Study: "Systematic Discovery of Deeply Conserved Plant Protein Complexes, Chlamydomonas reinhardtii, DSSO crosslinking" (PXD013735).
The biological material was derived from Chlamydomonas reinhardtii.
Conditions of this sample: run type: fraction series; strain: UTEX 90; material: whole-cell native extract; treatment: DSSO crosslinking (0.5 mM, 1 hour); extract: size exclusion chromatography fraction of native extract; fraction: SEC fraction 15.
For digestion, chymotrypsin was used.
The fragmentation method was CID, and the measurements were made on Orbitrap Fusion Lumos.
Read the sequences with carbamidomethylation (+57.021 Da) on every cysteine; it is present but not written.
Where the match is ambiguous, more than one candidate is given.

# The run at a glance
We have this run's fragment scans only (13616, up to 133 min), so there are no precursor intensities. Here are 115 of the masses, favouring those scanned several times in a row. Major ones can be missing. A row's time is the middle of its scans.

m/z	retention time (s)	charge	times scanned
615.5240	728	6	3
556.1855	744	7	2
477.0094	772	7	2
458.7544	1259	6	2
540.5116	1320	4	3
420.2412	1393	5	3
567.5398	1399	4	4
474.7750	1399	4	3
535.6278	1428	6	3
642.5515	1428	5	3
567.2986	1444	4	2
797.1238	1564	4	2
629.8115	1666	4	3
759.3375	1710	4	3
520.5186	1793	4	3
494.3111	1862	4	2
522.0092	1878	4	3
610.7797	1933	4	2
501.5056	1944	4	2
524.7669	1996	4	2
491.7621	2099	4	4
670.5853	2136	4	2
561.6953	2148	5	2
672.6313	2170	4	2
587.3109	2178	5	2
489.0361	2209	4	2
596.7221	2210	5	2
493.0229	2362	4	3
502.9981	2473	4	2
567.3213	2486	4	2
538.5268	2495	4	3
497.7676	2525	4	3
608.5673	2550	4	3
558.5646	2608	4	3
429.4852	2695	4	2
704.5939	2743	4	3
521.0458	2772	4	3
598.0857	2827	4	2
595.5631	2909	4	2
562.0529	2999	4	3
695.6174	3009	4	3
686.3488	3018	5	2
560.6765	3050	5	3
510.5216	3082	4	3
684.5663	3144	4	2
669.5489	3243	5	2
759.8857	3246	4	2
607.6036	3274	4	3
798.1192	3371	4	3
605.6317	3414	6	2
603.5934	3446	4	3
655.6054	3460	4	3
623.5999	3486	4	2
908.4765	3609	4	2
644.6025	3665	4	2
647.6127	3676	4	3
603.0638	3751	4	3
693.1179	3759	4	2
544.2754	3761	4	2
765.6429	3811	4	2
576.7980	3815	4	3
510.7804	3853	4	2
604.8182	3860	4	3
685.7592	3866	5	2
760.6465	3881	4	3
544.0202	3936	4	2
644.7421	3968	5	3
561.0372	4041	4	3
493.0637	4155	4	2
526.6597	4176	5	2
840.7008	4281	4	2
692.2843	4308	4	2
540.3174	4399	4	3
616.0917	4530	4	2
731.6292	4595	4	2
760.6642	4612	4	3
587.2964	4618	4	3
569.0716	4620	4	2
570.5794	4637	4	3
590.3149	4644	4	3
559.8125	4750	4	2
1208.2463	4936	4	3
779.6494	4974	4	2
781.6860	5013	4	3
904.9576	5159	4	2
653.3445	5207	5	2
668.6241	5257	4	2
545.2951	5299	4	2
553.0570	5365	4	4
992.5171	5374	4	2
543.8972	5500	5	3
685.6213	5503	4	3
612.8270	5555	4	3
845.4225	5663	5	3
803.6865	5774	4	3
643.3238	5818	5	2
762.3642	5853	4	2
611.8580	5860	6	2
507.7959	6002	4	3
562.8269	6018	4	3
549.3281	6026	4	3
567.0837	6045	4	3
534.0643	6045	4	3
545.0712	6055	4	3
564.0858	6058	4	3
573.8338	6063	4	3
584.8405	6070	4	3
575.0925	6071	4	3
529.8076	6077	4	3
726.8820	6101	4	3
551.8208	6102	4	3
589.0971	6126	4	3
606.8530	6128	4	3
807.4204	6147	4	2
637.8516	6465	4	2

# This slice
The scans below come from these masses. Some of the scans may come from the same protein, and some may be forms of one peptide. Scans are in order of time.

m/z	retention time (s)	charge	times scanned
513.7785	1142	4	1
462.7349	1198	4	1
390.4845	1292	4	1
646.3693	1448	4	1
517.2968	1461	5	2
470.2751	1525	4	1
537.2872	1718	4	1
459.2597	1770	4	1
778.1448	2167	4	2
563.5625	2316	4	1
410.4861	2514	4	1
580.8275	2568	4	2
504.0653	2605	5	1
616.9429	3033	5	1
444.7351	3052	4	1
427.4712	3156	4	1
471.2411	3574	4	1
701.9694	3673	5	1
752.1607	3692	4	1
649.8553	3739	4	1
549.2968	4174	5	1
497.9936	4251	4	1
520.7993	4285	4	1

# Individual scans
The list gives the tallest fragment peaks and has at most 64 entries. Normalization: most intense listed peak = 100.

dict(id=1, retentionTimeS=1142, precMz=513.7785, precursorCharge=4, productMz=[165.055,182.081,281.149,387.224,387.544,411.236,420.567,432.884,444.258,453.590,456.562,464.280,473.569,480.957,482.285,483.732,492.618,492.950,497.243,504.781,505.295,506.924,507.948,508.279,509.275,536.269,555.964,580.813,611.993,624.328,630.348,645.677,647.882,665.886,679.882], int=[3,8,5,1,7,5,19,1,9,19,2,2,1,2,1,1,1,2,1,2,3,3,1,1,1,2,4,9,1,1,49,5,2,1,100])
Matched peaks: y4 (387.224), b12²⁺ (536.269), b15³⁺ +PGA (432.884), b16³⁺ +A (456.562), b19³⁺ +AKV (555.964), b21³⁺ +PA (611.993), b22³⁺ +T (645.677), y11-H2O²⁺ (482.285), precursor-H2O⁴⁺ (509.275)
Possible peptides: {"RRTPSGGSGSGAPGAAAKVPATV": "45%"}
From: Cytochrome P450 (CHLRE_01g027550v5, A0A2K3E6G3), if the peptide is right

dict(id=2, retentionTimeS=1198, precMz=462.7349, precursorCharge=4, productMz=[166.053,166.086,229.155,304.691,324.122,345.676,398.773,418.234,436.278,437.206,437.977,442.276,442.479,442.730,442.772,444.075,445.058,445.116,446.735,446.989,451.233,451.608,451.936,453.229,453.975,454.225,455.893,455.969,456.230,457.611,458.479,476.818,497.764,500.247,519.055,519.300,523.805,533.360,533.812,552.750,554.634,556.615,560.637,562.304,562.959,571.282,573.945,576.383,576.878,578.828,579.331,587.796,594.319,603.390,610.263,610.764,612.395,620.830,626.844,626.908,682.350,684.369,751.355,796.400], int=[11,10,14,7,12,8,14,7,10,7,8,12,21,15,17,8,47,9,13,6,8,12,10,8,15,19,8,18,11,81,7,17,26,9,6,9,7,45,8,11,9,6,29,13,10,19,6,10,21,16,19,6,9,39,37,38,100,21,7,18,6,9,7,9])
Matched peaks: y5²⁺ (304.691), y9²⁺ (497.764), y10²⁺ +M[Oxidation] (571.282), y15³⁺ (573.945), b6-NH3²⁺ (345.676), b8-H2O²⁺ (454.225), precursor-CH4SO⁴⁺ (446.735), precursor-NH3⁴⁺ (458.479), precursor-CH4SO⁴⁺ 13C (446.989)
Possible peptides: {"KKTYADM[Oxidation]AGEEVAKKY": "90%"}
From: CR057 protein (CHLRE_03g172300v5, Q84X74)

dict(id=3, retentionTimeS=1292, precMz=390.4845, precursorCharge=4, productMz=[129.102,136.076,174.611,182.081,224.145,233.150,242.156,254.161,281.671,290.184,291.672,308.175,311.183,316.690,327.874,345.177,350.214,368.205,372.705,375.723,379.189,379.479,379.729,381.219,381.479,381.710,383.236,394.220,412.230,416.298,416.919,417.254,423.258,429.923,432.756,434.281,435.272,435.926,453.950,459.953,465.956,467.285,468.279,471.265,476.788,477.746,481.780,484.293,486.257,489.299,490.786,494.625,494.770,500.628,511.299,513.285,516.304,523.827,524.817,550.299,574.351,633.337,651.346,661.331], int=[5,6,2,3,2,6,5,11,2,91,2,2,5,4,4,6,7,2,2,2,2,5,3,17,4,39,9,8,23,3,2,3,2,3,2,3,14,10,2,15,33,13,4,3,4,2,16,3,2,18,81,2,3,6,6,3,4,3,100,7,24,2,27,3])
Matched peaks: y1 +Y (182.081), y4²⁺ +IRK (290.184), y6²⁺ +RE (432.756), y7²⁺ +L (489.299), y8²⁺ +A (524.817), y8³⁺ (350.214), y9²⁺ +V (574.351), y9³⁺ (383.236), y10³⁺ +T (416.919), y11³⁺ +G (435.926), y12³⁺ +P (468.279), b2 +RP (254.161), b3 +G (311.183), b4 +T (412.230), b5 +V (511.299), b6²⁺ +A (291.672), b9²⁺ +LRE (490.786), b11³⁺ +IR (417.254), b12³⁺ +K (459.953), y4-NH3²⁺ (281.671), y8-NH3²⁺ (516.304), b4-H2O (394.220), b9-H2O²⁺ (481.780), Imm-Y (136.076)
Possible peptides: {"RPGTVALREIRKY": "99%"}
From: Histone H3 type 3 (ch3-IV, P50564) (or a close relative)

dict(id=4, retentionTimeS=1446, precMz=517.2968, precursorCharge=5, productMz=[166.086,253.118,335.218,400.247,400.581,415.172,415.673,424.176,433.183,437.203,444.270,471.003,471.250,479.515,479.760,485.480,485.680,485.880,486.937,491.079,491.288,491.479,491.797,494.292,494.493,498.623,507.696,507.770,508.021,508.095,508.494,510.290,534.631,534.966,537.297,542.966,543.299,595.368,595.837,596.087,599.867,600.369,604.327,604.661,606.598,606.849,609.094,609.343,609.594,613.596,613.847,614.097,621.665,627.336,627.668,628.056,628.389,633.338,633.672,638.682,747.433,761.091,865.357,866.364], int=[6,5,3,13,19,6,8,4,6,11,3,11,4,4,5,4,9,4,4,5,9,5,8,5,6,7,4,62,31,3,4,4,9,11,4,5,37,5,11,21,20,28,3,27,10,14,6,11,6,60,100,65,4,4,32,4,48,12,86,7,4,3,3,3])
Matched peaks: y7²⁺ (335.218), y15³⁺ (534.631), y22⁵⁺ (494.292), b11³⁺ (444.270), b12²⁺ +Y (747.433), b12³⁺ (498.623), b16³⁺ (638.682), y22⁵⁺ 13C (494.493), y15³⁺ 13C (534.966)
Possible peptides: {"DKKRVKPEIHVYPADHPKAVAAL": "50%", "VPLPQQRPAAVAAEEPQAKRQKVA": "10%"}
More than one peptide fits the precursor and some of the fragments.
From: Uncharacterized protein (CHLRE_06g300800v5, A8INR7), if the peptide is right

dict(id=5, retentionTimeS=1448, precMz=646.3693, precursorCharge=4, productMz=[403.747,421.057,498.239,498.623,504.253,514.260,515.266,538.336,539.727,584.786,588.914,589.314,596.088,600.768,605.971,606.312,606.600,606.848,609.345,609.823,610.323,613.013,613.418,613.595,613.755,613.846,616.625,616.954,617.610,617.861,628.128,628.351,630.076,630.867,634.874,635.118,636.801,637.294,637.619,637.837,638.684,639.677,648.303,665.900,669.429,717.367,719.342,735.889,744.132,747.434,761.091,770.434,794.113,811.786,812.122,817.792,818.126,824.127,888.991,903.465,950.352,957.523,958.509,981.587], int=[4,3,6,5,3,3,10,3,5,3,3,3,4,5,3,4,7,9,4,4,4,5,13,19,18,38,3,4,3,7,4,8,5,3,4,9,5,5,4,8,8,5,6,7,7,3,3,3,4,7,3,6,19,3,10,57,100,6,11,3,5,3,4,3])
Matched peaks: y7 (669.429), y8²⁺ +H (403.747), y22⁴⁺ (617.610), b8 (981.587), b11²⁺ +IHV (665.900), b12²⁺ +Y (747.434), b12³⁺ (498.623), b15²⁺ +PAD (888.991), b16²⁺ +H (957.523), b16³⁺ (638.684), b20³⁺ (770.434), b21³⁺ +A (794.113), b22³⁺ +A (817.792), y14-H2O²⁺ (735.889), int. PKAVAA (538.336), y22⁴⁺ 13C (617.861), b22³⁺ 13C (818.126)
Possible peptides: {"DKKRVKPEIHVYPADHPKAVAAL": "90%"}
From: Uncharacterized protein (CHLRE_06g300800v5, A8INR7)

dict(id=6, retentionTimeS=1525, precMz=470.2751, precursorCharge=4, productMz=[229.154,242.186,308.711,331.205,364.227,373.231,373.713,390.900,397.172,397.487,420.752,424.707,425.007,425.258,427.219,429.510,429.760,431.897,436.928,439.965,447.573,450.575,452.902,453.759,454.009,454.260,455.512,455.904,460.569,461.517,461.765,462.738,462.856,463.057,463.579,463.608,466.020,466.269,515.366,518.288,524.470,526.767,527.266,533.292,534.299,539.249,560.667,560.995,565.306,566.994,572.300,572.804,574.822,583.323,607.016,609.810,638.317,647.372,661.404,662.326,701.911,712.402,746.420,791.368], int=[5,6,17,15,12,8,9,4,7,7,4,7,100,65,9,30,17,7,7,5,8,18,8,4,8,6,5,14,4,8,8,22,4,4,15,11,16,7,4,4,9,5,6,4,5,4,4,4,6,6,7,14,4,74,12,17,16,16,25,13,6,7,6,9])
Matched peaks: y3 +RKY (466.269), y12²⁺ (701.911), b10³⁺ (390.900), precursor-NH3⁴⁺ (466.020)
Possible peptides: {"RYRPGTVALREIRKY": "20%", "IPNPITGRVLAVGGVSGALS": "10%"}
More than one peptide fits the precursor and some of the fragments.
From: Histone H3 type 3 (ch3-IV, P50564) (or a close relative), if the peptide is right

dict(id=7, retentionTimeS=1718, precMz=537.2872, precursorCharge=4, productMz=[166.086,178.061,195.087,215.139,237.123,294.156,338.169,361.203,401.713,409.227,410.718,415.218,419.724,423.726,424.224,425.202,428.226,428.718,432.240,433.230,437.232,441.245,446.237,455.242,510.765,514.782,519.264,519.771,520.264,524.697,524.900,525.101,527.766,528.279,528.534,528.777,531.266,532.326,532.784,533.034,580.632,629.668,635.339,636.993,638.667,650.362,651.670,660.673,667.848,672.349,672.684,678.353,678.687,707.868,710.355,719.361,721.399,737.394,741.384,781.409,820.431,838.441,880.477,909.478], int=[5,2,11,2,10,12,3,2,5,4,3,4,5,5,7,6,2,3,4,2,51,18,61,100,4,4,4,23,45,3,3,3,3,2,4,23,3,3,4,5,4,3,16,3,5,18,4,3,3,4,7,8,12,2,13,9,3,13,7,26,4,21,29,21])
Matched peaks: y10³⁺ (409.227), y16³⁺ (635.339), b12²⁺ (707.868), b16³⁺ (638.667), b17³⁺ +T (672.349), a2 (215.139), precursor-H2O⁴⁺ (532.784), precursor-NH3⁴⁺ (533.034), b17³⁺ 13C (672.684)
Possible peptides: {"IESKYGKDIHDKNWAKTL": "90%"}
From: Uncharacterized protein (CHLRE_13g567450v5, A8HRZ0)

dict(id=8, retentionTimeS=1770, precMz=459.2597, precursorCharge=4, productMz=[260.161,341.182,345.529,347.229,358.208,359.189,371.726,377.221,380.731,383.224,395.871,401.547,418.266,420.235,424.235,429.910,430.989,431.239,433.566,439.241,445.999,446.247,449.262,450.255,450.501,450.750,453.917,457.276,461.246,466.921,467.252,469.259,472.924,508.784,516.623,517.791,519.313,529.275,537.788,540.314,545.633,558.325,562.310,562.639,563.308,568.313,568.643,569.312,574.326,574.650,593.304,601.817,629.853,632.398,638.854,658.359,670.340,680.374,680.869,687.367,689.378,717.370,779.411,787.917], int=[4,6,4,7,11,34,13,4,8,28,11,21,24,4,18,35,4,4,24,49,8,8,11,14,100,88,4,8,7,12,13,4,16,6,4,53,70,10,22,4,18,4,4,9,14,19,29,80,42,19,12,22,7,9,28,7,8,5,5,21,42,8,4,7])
Matched peaks: y3 +SKL (347.229), y4 +A (418.266), y5 +T (519.313), y5²⁺ (260.161), y6 +L (632.398), y7²⁺ +Q (380.731), y8²⁺ +H (449.262), y9²⁺ +H (517.791), y9³⁺ (345.529), y10³⁺ +L (383.224), y11²⁺ +E (638.854), y12²⁺ +T (689.378), y14³⁺ +AV (516.623), y15³⁺ +S (545.633), y16³⁺ +A (569.312), b4 (358.208), b5 +V (457.276), b6 +T (558.325), b7 +E (687.367), b9²⁺ +LH (469.259), b10²⁺ +H (537.788), b11²⁺ +Q (601.817), b11³⁺ (401.547), b12²⁺ +L (658.359), b12³⁺ (439.241), b13³⁺ +T (472.924), b15²⁺ +AS (787.917), b16³⁺ +K (568.313), y7-H2O²⁺ (371.726), y9-H2O²⁺ (508.784), y11-H2O²⁺ (629.853), y12-H2O²⁺ (680.374), y12-NH3²⁺ (680.869), b4-NH3 (341.182), b6-H2O (540.314), b7-NH3 (670.340), b10-NH3²⁺ (529.275), b11-NH3²⁺ (593.304), b15-NH3²⁺ (779.411), b16³⁺ 13C (568.643)
Possible peptides: {"KASAVTELHHQLTASKL": "99%"}
From: Fe-assimilating protein 1 (h43, Q9LD42)

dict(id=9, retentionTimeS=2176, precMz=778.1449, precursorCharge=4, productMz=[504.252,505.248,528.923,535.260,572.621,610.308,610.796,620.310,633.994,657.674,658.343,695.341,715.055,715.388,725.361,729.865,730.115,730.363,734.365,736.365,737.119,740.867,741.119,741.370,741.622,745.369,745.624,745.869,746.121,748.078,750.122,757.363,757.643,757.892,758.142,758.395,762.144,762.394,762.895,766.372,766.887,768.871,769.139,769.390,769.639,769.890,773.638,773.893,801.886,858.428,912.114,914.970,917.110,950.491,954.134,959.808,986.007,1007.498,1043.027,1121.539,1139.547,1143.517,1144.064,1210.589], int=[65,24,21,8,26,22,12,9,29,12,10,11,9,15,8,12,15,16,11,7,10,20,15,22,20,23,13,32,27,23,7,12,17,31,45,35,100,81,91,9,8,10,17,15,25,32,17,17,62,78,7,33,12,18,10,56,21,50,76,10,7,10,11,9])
Matched peaks: y6 (695.341), y9 +NW[Oxidation]K (1139.547), y10 +A (1210.589), b15²⁺ (766.372), b16²⁺ +A (801.886), b17²⁺ +I (858.428), b17³⁺ (572.621), b18²⁺ +I (914.970), b19²⁺ +A (950.491), b19³⁺ (633.994), b20²⁺ +A (986.007), b20³⁺ (657.674), b21²⁺ +N (1043.027), b22²⁺ +W[Oxidation] (1144.064), b26³⁺ (917.110), b27³⁺ +K (959.808), y8-H2O (1007.498), y8-H2O²⁺ (504.252), y9-H2O (1121.539), b15-H2O²⁺ (757.363), precursor-CH4SO⁴⁺ (762.144), precursor-H2O⁴⁺ (773.638), precursor-NH3⁴⁺ (773.893), precursor-CH4SO⁴⁺ 13C (762.394)
Possible peptides: {"SAM[Oxidation]GRRSSELGAPQSAIIAANW[Oxidation]KCSSKTL": "35%"}
From: Fe-assimilating protein 1 (h43, Q9LD42), if the peptide is right

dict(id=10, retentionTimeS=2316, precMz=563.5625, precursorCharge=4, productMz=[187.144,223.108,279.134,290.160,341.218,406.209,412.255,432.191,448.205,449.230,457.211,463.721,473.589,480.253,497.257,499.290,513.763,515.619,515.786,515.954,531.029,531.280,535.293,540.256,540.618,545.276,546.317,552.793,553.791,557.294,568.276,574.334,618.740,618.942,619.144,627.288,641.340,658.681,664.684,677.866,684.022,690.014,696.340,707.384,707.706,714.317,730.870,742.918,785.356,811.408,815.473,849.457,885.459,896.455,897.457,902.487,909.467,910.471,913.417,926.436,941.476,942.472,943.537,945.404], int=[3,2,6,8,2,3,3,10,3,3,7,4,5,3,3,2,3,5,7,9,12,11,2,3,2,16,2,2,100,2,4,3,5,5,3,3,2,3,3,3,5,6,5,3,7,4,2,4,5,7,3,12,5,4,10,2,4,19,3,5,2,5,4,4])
Compared with scan 8, this peptide measures about 417.21 Da heavier. Moved by the same mass, divided by the ion's charge: scan 8's b9²⁺ to 677.866 (b12²⁺ here), b11³⁺ to 540.618 (b14³⁺ here), b16³⁺ to 707.384 (b19³⁺ here).
Matched peaks: y10²⁺ (574.334), b4 (546.317), b10²⁺ (552.793), b12²⁺ +LH (677.866), b14³⁺ +HQ (540.618), b18³⁺ (664.684), b19³⁺ +K (707.384)
Possible peptides: {"RNFKASAVTELHHQLTASKL": "90%"}
From: Fe-assimilating protein 1 (h43, Q9LD42)

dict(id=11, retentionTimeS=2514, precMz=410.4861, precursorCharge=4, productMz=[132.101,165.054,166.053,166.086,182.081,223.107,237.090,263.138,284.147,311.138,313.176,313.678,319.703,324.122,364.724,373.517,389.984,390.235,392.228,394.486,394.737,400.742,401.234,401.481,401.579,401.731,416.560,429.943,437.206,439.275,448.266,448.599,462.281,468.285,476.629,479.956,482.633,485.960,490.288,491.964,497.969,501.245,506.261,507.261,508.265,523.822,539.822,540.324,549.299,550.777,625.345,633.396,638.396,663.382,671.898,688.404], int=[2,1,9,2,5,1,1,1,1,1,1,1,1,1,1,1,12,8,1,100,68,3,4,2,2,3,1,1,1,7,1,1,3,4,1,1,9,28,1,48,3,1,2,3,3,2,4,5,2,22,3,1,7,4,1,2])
Matched peaks: y1 +M[Oxidation] (166.053), y2 +A (237.090), y3 +S (324.122), y4 +L (437.206), b10²⁺ (523.822), b12³⁺ +GV (401.579), b13³⁺ +L (439.275), b14³⁺ +S (468.285), b15³⁺ +A (491.964), b8-H2O²⁺ (401.234), a2 (223.107), precursor-CH4SO⁴⁺ (394.486), precursor-CH4SO⁴⁺ 13C (394.737)
Possible peptides: {"SYKKVAAAVKGVLSAM[Oxidation]": "50%"}
From: Fe-assimilating protein 1 (h43, Q9LD42), if the peptide is right

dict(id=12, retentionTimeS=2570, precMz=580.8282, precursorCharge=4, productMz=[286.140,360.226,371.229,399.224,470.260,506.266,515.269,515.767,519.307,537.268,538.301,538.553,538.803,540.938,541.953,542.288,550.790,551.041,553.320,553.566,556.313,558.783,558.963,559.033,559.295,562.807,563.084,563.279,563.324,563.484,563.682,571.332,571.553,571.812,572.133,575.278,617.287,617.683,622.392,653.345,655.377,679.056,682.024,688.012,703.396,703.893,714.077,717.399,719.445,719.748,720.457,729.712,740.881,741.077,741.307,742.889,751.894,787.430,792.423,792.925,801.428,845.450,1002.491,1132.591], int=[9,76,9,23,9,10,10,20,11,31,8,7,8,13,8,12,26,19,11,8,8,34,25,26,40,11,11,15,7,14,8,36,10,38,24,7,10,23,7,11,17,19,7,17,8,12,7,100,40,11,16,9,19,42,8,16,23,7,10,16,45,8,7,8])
Matched peaks: y5 (622.392), y6 +P (719.445), y6²⁺ (360.226), y17³⁺ (617.683), y18³⁺ +I (655.377), y19³⁺ +A (679.056), y20³⁺ +D (717.399), y20⁴⁺ (538.301), y21³⁺ +A (741.077), b3 +VAD (286.140), b5 +AI (470.260), b15²⁺ (751.894), b16²⁺ +V (801.428), b15-H2O²⁺ (742.889), b16-H2O²⁺ (792.423), int. LKE (371.229), y20⁴⁺ 13C (538.553), y20⁴⁺ 13C2 (538.803), b16-H2O²⁺ 13C (792.925)
Possible peptides: {"VADAISSLKERTGSSVPAIKKY": "90%"}
From: Uncharacterized protein (CHLRE_13g567450v5, A8HRZ0)

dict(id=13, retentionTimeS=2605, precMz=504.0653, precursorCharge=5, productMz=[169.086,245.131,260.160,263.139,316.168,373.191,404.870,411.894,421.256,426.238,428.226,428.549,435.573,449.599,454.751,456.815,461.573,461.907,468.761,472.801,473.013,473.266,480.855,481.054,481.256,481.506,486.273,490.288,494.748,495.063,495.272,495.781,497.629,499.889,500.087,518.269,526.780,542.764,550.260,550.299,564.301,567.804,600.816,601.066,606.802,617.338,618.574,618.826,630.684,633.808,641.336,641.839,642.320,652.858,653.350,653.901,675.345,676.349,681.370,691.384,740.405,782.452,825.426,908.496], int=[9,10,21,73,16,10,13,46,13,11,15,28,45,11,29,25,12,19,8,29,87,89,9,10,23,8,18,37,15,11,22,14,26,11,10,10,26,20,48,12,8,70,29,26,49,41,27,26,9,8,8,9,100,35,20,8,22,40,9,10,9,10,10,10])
Matched peaks: y11²⁺ (550.260), y12²⁺ +I (606.802), y12³⁺ (404.870), y13²⁺ +A (642.320), y13³⁺ (428.549), y14³⁺ +V (461.573), b9²⁺ (518.269), b10²⁺ +V (567.804), b11²⁺ +V (617.338), b11³⁺ (411.894), b12²⁺ +A (652.858), b12³⁺ (435.573), b13³⁺ +I (473.266), y13-NH3²⁺ (633.808), y14³⁺ 13C (461.907)
Possible peptides: {"HGRQNTLLDVVAINDSGGVKQASH": "60%"}
From: Glyceraldehyde-3-phosphate dehydrogenase A, chloroplastic (GAPA, P50362), if the peptide is right

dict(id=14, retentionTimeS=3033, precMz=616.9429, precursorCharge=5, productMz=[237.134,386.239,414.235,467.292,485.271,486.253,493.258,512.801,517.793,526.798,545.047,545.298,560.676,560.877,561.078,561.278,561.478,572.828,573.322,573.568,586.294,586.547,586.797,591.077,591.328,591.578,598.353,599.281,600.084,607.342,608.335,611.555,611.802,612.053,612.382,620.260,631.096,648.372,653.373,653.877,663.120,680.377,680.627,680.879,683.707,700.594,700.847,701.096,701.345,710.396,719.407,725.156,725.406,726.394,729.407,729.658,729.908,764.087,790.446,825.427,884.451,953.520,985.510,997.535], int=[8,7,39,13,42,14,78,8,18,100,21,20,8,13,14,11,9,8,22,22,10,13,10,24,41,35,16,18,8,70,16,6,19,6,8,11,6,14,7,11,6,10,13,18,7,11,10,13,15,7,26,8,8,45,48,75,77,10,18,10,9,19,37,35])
Matched peaks: y6 (648.372), y7 +A (719.407), y8 +A (790.446), b19³⁺ (683.707), b20³⁺ +Q (726.394), b21³⁺ +I (764.087)
Possible peptides: {"EVRERAARQGRNPSTGAVLQIAASKAPVF at M+1": "60%"}
From: Uncharacterized protein (CHLRE_06g285401v5, A0A2K3DPX1), if the peptide is right

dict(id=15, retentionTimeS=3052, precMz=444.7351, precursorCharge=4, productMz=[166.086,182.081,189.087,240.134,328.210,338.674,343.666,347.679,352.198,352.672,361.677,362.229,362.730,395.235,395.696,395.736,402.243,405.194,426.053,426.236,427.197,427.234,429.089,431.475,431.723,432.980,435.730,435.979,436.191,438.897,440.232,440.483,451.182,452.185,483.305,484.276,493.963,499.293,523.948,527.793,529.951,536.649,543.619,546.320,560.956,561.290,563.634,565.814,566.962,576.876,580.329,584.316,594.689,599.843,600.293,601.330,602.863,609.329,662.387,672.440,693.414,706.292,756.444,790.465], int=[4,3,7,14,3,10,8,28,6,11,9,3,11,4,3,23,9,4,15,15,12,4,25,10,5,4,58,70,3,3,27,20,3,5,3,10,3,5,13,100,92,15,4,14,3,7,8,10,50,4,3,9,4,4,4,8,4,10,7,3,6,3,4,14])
Matched peaks: y1 +F (166.086), y8²⁺ (484.276), y9²⁺ +S (527.793), y9³⁺ (352.198), y10²⁺ +F (601.330), y14³⁺ (529.951), y15³⁺ +T (563.634), b2 +ST (189.087), b7²⁺ (361.677), b8²⁺ +S (405.194), b7-H2O²⁺ (352.672), precursor-H2O⁴⁺ (440.232), precursor-NH3⁴⁺ (440.483)
Possible peptides: {"STGKNSFSGLARRTFF": "90%"}
From: Fe-assimilating protein 1 (h43, Q9LD42)

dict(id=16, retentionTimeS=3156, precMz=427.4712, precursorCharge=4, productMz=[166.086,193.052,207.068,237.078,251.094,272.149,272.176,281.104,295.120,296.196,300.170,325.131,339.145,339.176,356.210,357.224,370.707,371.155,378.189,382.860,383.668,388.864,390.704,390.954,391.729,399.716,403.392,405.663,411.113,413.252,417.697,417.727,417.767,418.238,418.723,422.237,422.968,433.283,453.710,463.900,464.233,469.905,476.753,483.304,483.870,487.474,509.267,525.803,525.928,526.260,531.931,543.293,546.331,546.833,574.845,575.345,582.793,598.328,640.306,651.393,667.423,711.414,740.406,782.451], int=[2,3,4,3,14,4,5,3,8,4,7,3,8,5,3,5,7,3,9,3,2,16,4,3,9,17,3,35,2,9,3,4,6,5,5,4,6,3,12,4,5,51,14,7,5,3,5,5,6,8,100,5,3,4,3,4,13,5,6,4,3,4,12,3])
Matched peaks: y1 +F (166.086), y7²⁺ (476.753), y9²⁺ +PD (582.793), y9³⁺ (388.864), y10²⁺ +D (640.306), y11³⁺ +K (469.905), y12³⁺ +W (531.931), b2 +LW (300.170), b4 +KD (543.293), b4²⁺ (272.149), b6²⁺ +PD (378.189), b4-NH3 (526.260), a2 (272.176), precursor-H2O⁴⁺ (422.968)
Possible peptides: {"LWKDPDTFRPERF": "99%"}
From: Cytochrome P450 (CHLRE_01g027550v5, A0A2K3E6G3)

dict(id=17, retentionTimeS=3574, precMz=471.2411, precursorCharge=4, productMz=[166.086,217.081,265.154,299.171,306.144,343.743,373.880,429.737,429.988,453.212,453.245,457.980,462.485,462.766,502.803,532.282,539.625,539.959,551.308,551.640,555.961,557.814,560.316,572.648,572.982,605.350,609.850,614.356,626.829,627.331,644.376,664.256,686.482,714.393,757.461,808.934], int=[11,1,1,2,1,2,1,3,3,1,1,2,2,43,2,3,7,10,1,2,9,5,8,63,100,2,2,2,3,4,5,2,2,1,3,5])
Matched peaks: y1 +F (166.086), y10²⁺ (502.803), y11²⁺ +D (560.316), y11³⁺ (373.880), y12²⁺ +V (609.850), y15³⁺ +NDF (532.282), y16³⁺ +A (555.961), b2 +DT (217.081), b6 (664.256), y11-H2O²⁺ (551.308)
Possible peptides: {"DTANDFVDGALAGGKKRF": "90%"}
From: Prostaglandin E synthase 2 (CHLRE_07g319100v5, A0A2K3DIW8)

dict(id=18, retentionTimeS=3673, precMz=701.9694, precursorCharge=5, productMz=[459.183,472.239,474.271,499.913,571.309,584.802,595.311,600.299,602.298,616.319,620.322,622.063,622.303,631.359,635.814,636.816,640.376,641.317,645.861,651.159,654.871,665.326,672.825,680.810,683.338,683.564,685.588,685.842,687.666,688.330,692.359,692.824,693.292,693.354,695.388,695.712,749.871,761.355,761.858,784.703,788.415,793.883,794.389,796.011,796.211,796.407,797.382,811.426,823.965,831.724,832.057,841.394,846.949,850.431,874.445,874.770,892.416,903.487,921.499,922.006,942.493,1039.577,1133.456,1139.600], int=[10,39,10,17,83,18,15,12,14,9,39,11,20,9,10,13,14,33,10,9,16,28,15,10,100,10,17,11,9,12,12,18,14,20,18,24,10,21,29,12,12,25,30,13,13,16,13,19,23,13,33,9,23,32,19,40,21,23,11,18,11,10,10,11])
Matched peaks: y14²⁺ (811.426), y15²⁺ +A (846.949), y16²⁺ +I (903.487), b12²⁺ (602.298), b16²⁺ (793.883), b17²⁺ +I (850.431), b19²⁺ +IA (942.493), b16²⁺ 13C (794.389)
Possible peptides: {"SAMGRRSSELGAPQSAIIAANWKCSSKTLRSIA at M+1": "60%"}
From: Fe-assimilating protein 1 (h43, Q9LD42), if the peptide is right

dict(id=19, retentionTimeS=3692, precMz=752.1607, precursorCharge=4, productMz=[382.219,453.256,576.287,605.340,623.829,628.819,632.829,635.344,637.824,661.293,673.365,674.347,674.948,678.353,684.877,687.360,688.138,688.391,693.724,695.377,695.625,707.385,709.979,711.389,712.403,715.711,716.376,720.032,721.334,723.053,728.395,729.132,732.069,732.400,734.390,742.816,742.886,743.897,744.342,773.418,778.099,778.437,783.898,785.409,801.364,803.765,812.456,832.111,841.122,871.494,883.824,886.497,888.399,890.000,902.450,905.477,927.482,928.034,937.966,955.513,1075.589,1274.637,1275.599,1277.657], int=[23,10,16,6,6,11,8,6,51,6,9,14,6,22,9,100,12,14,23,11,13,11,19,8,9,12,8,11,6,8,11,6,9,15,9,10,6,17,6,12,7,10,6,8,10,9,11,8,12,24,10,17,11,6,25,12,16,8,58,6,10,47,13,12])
Matched peaks: y6 (674.347), y7 +V (773.418), y8 +I (886.497), y14²⁺ (778.437), y16²⁺ +SV (871.494), y17²⁺ +I (928.034), y19³⁺ +SH (693.724), y20³⁺ +D (732.069), y23³⁺ +IVD (841.122), y24³⁺ +K (883.824), b8 (812.456), b9 +D (927.482), b11²⁺ +SH (576.287), b12²⁺ +I (632.829), b20³⁺ (707.385), b22³⁺ +IV (778.099), b12-H2O²⁺ (623.829), y20³⁺ 13C (732.400)
Possible peptides: {"AADVKIVDDSHISVDGKQIKIVSSRDPL": "90%"}
From: Glyceraldehyde-3-phosphate dehydrogenase A, chloroplastic (GAPA, P50362)

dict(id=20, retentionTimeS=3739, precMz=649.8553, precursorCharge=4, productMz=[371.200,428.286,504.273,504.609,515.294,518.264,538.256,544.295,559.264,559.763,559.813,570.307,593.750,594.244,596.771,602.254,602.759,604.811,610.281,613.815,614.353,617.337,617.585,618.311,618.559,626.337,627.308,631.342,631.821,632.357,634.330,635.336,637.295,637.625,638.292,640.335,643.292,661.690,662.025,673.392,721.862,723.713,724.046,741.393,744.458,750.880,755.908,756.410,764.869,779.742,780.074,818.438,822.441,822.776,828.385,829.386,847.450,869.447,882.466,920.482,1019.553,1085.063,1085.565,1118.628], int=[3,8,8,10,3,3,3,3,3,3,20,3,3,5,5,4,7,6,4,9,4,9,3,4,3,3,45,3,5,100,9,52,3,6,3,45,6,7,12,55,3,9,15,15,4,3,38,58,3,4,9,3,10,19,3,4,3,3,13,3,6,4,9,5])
Matched peaks: y4 (428.286), y6 +GE (614.353), y15²⁺ (721.862), y22²⁺ (1085.565), b20³⁺ (661.690), b22²⁺ +GE (1085.063), b22³⁺ (723.713), b24³⁺ +PA (779.742), b25³⁺ +K (822.441), b20³⁺ 13C (662.025), b22³⁺ 13C (724.046), b24³⁺ 13C (780.074), b25³⁺ 13C (822.776)
Possible peptides: {"KKLGIAPIVM[Oxidation]SAGELESGNAGEPAKL": "45%", "AAVEKYAKFRQGEVWRAIQAQF": "10%"}
More than one peptide fits the precursor and some of the fragments.
From: Ribulose bisphosphate carboxylase/oxygenase activase, chloroplastic (P23489), if the peptide is right

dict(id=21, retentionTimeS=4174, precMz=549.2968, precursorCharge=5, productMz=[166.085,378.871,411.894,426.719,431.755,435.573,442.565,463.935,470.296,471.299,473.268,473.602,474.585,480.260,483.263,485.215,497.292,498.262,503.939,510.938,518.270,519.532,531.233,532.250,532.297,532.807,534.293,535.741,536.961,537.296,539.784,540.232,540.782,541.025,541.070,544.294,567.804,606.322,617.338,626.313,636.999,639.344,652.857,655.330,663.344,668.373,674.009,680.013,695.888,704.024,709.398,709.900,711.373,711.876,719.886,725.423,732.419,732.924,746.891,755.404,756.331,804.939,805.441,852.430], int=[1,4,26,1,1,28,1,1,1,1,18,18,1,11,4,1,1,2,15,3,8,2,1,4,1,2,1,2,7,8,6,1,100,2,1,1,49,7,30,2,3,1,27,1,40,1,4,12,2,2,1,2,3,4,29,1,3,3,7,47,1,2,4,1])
Matched peaks: y6 (668.373), y12²⁺ (606.322), y13²⁺ +N (663.344), y13³⁺ (442.565), y14²⁺ +I (719.886), y14³⁺ (480.260), y15²⁺ +A (755.404), y15³⁺ (503.939), y16²⁺ +V (804.939), y16³⁺ (536.961), b9²⁺ (518.270), b10²⁺ +V (567.804), b10³⁺ (378.871), b11²⁺ +V (617.338), b11³⁺ (411.894), b12²⁺ +A (652.857), b12³⁺ (435.573), b13²⁺ +I (709.398), b13³⁺ (473.268), y14-NH3²⁺ (711.373), y15-NH3²⁺ (746.891), b13³⁺ 13C (473.602), y16³⁺ 13C (537.296), b13²⁺ 13C (709.900), y14-NH3²⁺ 13C (711.876), y16²⁺ 13C (805.441)
Possible peptides: {"HGRQNTLLDVVAINDSGGVKQASHLL": "90%"}
From: Glyceraldehyde-3-phosphate dehydrogenase A, chloroplastic (GAPA, P50362)

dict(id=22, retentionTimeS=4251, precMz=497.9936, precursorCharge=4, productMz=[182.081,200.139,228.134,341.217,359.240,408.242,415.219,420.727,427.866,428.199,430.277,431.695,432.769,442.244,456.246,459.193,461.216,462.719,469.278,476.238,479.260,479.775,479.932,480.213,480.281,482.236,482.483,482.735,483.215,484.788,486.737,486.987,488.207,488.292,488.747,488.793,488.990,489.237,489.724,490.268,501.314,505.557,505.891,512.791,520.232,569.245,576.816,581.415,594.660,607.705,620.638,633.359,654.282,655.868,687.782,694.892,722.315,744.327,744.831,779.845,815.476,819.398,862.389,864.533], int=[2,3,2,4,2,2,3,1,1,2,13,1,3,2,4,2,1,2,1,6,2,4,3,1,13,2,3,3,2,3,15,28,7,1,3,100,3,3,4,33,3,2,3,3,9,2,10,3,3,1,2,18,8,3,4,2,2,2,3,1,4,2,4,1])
Matched peaks: y3 +ARL (359.240), y4 +A (430.277), y5 +A (501.314), b4 (483.215)
Possible peptides: {"FTYAEAADFACVAAAAARL": "60%"}
From: GrpE protein homolog (CHLRE_14g632000v5, A0A2K3CYR7), if the peptide is right

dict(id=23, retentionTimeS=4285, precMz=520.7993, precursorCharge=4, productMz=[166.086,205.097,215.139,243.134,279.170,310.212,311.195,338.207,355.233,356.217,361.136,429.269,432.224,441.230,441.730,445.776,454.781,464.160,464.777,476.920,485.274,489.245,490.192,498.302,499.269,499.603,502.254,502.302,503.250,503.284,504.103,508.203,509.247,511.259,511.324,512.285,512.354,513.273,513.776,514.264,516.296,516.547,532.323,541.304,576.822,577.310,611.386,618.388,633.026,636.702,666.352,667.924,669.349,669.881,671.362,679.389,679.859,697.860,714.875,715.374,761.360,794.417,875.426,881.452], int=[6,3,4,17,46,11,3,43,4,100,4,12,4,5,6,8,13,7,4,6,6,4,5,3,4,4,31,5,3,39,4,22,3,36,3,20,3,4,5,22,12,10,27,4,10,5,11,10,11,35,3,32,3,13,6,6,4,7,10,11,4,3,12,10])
Matched peaks: nothing assigned
Possible peptides: unknown

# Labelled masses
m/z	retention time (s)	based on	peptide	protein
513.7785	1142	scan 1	RRTPSGGSGSGAPGAAAKVPATV (only a guess)	Cytochrome P450 (A0A2K3E6G3), if the peptide is right
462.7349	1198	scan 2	KKTYADM[Oxidation]AGEEVAKKY	CR057 protein (Q84X74)
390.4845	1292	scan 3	RPGTVALREIRKY	ch3-IV (or a close relative)
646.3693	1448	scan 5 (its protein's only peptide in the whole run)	DKKRVKPEIHVYPADHPKAVAAL	Uncharacterized protein (A8INR7) (rests on one peptide)
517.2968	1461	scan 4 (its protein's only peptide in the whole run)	DKKRVKPEIHVYPADHPKAVAAL (only a guess)	Uncharacterized protein (A8INR7), if the peptide is right (rests on one peptide)
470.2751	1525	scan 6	RYRPGTVALREIRKY (only a guess)	ch3-IV (or a close relative), if the peptide is right
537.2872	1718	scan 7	IESKYGKDIHDKNWAKTL	Uncharacterized protein (A8HRZ0)
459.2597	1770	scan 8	KASAVTELHHQLTASKL	h43
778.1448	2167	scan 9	SAM[Oxidation]GRRSSELGAPQSAIIAANW[Oxidation]KCSSKTL (only a guess)	h43, if the peptide is right
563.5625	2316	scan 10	RNFKASAVTELHHQLTASKL	h43
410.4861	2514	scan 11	SYKKVAAAVKGVLSAM[Oxidation] (uncertain)	h43, if the peptide is right
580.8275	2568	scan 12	VADAISSLKERTGSSVPAIKKY	Uncharacterized protein (A8HRZ0)
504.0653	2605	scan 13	HGRQNTLLDVVAINDSGGVKQASH (uncertain)	GAPA, if the peptide is right
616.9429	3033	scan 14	EVRERAARQGRNPSTGAVLQIAASKAPVF at M+1 (uncertain)	Uncharacterized protein (A0A2K3DPX1), if the peptide is right
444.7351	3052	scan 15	STGKNSFSGLARRTFF	h43
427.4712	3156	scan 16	LWKDPDTFRPERF	Cytochrome P450 (A0A2K3E6G3)
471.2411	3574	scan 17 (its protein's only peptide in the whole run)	DTANDFVDGALAGGKKRF	Prostaglandin E synthase 2 (A0A2K3DIW8) (rests on one peptide)
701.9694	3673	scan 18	SAMGRRSSELGAPQSAIIAANWKCSSKTLRSIA at M+1 (uncertain)	h43, if the peptide is right
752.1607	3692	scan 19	AADVKIVDDSHISVDGKQIKIVSSRDPL	GAPA
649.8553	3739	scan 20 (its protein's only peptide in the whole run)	KKLGIAPIVM[Oxidation]SAGELESGNAGEPAKL (only a guess)	Ribulose bisphosphate carboxylase/oxygenase activase, chloroplastic (P23489), if the peptide is right (rests on one peptide)
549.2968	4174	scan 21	HGRQNTLLDVVAINDSGGVKQASHLL	GAPA
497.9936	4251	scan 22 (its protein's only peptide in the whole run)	FTYAEAADFACVAAAAARL (uncertain)	GrpE protein homolog (A0A2K3CYR7), if the peptide is right (rests on one peptide)
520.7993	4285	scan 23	unknown	-

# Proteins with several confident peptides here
- Scans 7 and 12: 2 peptides of Uncharacterized protein (CHLRE_13g567450v5, A8HRZ0). These scans cover residues 54-93 of its 254 residues.
- Scans 8, 10 and 15: 3 peptides of Fe-assimilating protein 1 (h43, Q9LD42). These scans cover residues 66-81 and 297-316 of its 362 residues. Scans 9, 11 and 18 may belong here too.
- Scans 19 and 21: 2 peptides of Glyceraldehyde-3-phosphate dehydrogenase A, chloroplastic (GAPA, P50362). These scans cover residues 57-82 and 92-119 of its 374 residues. Scan 13 may belong here too.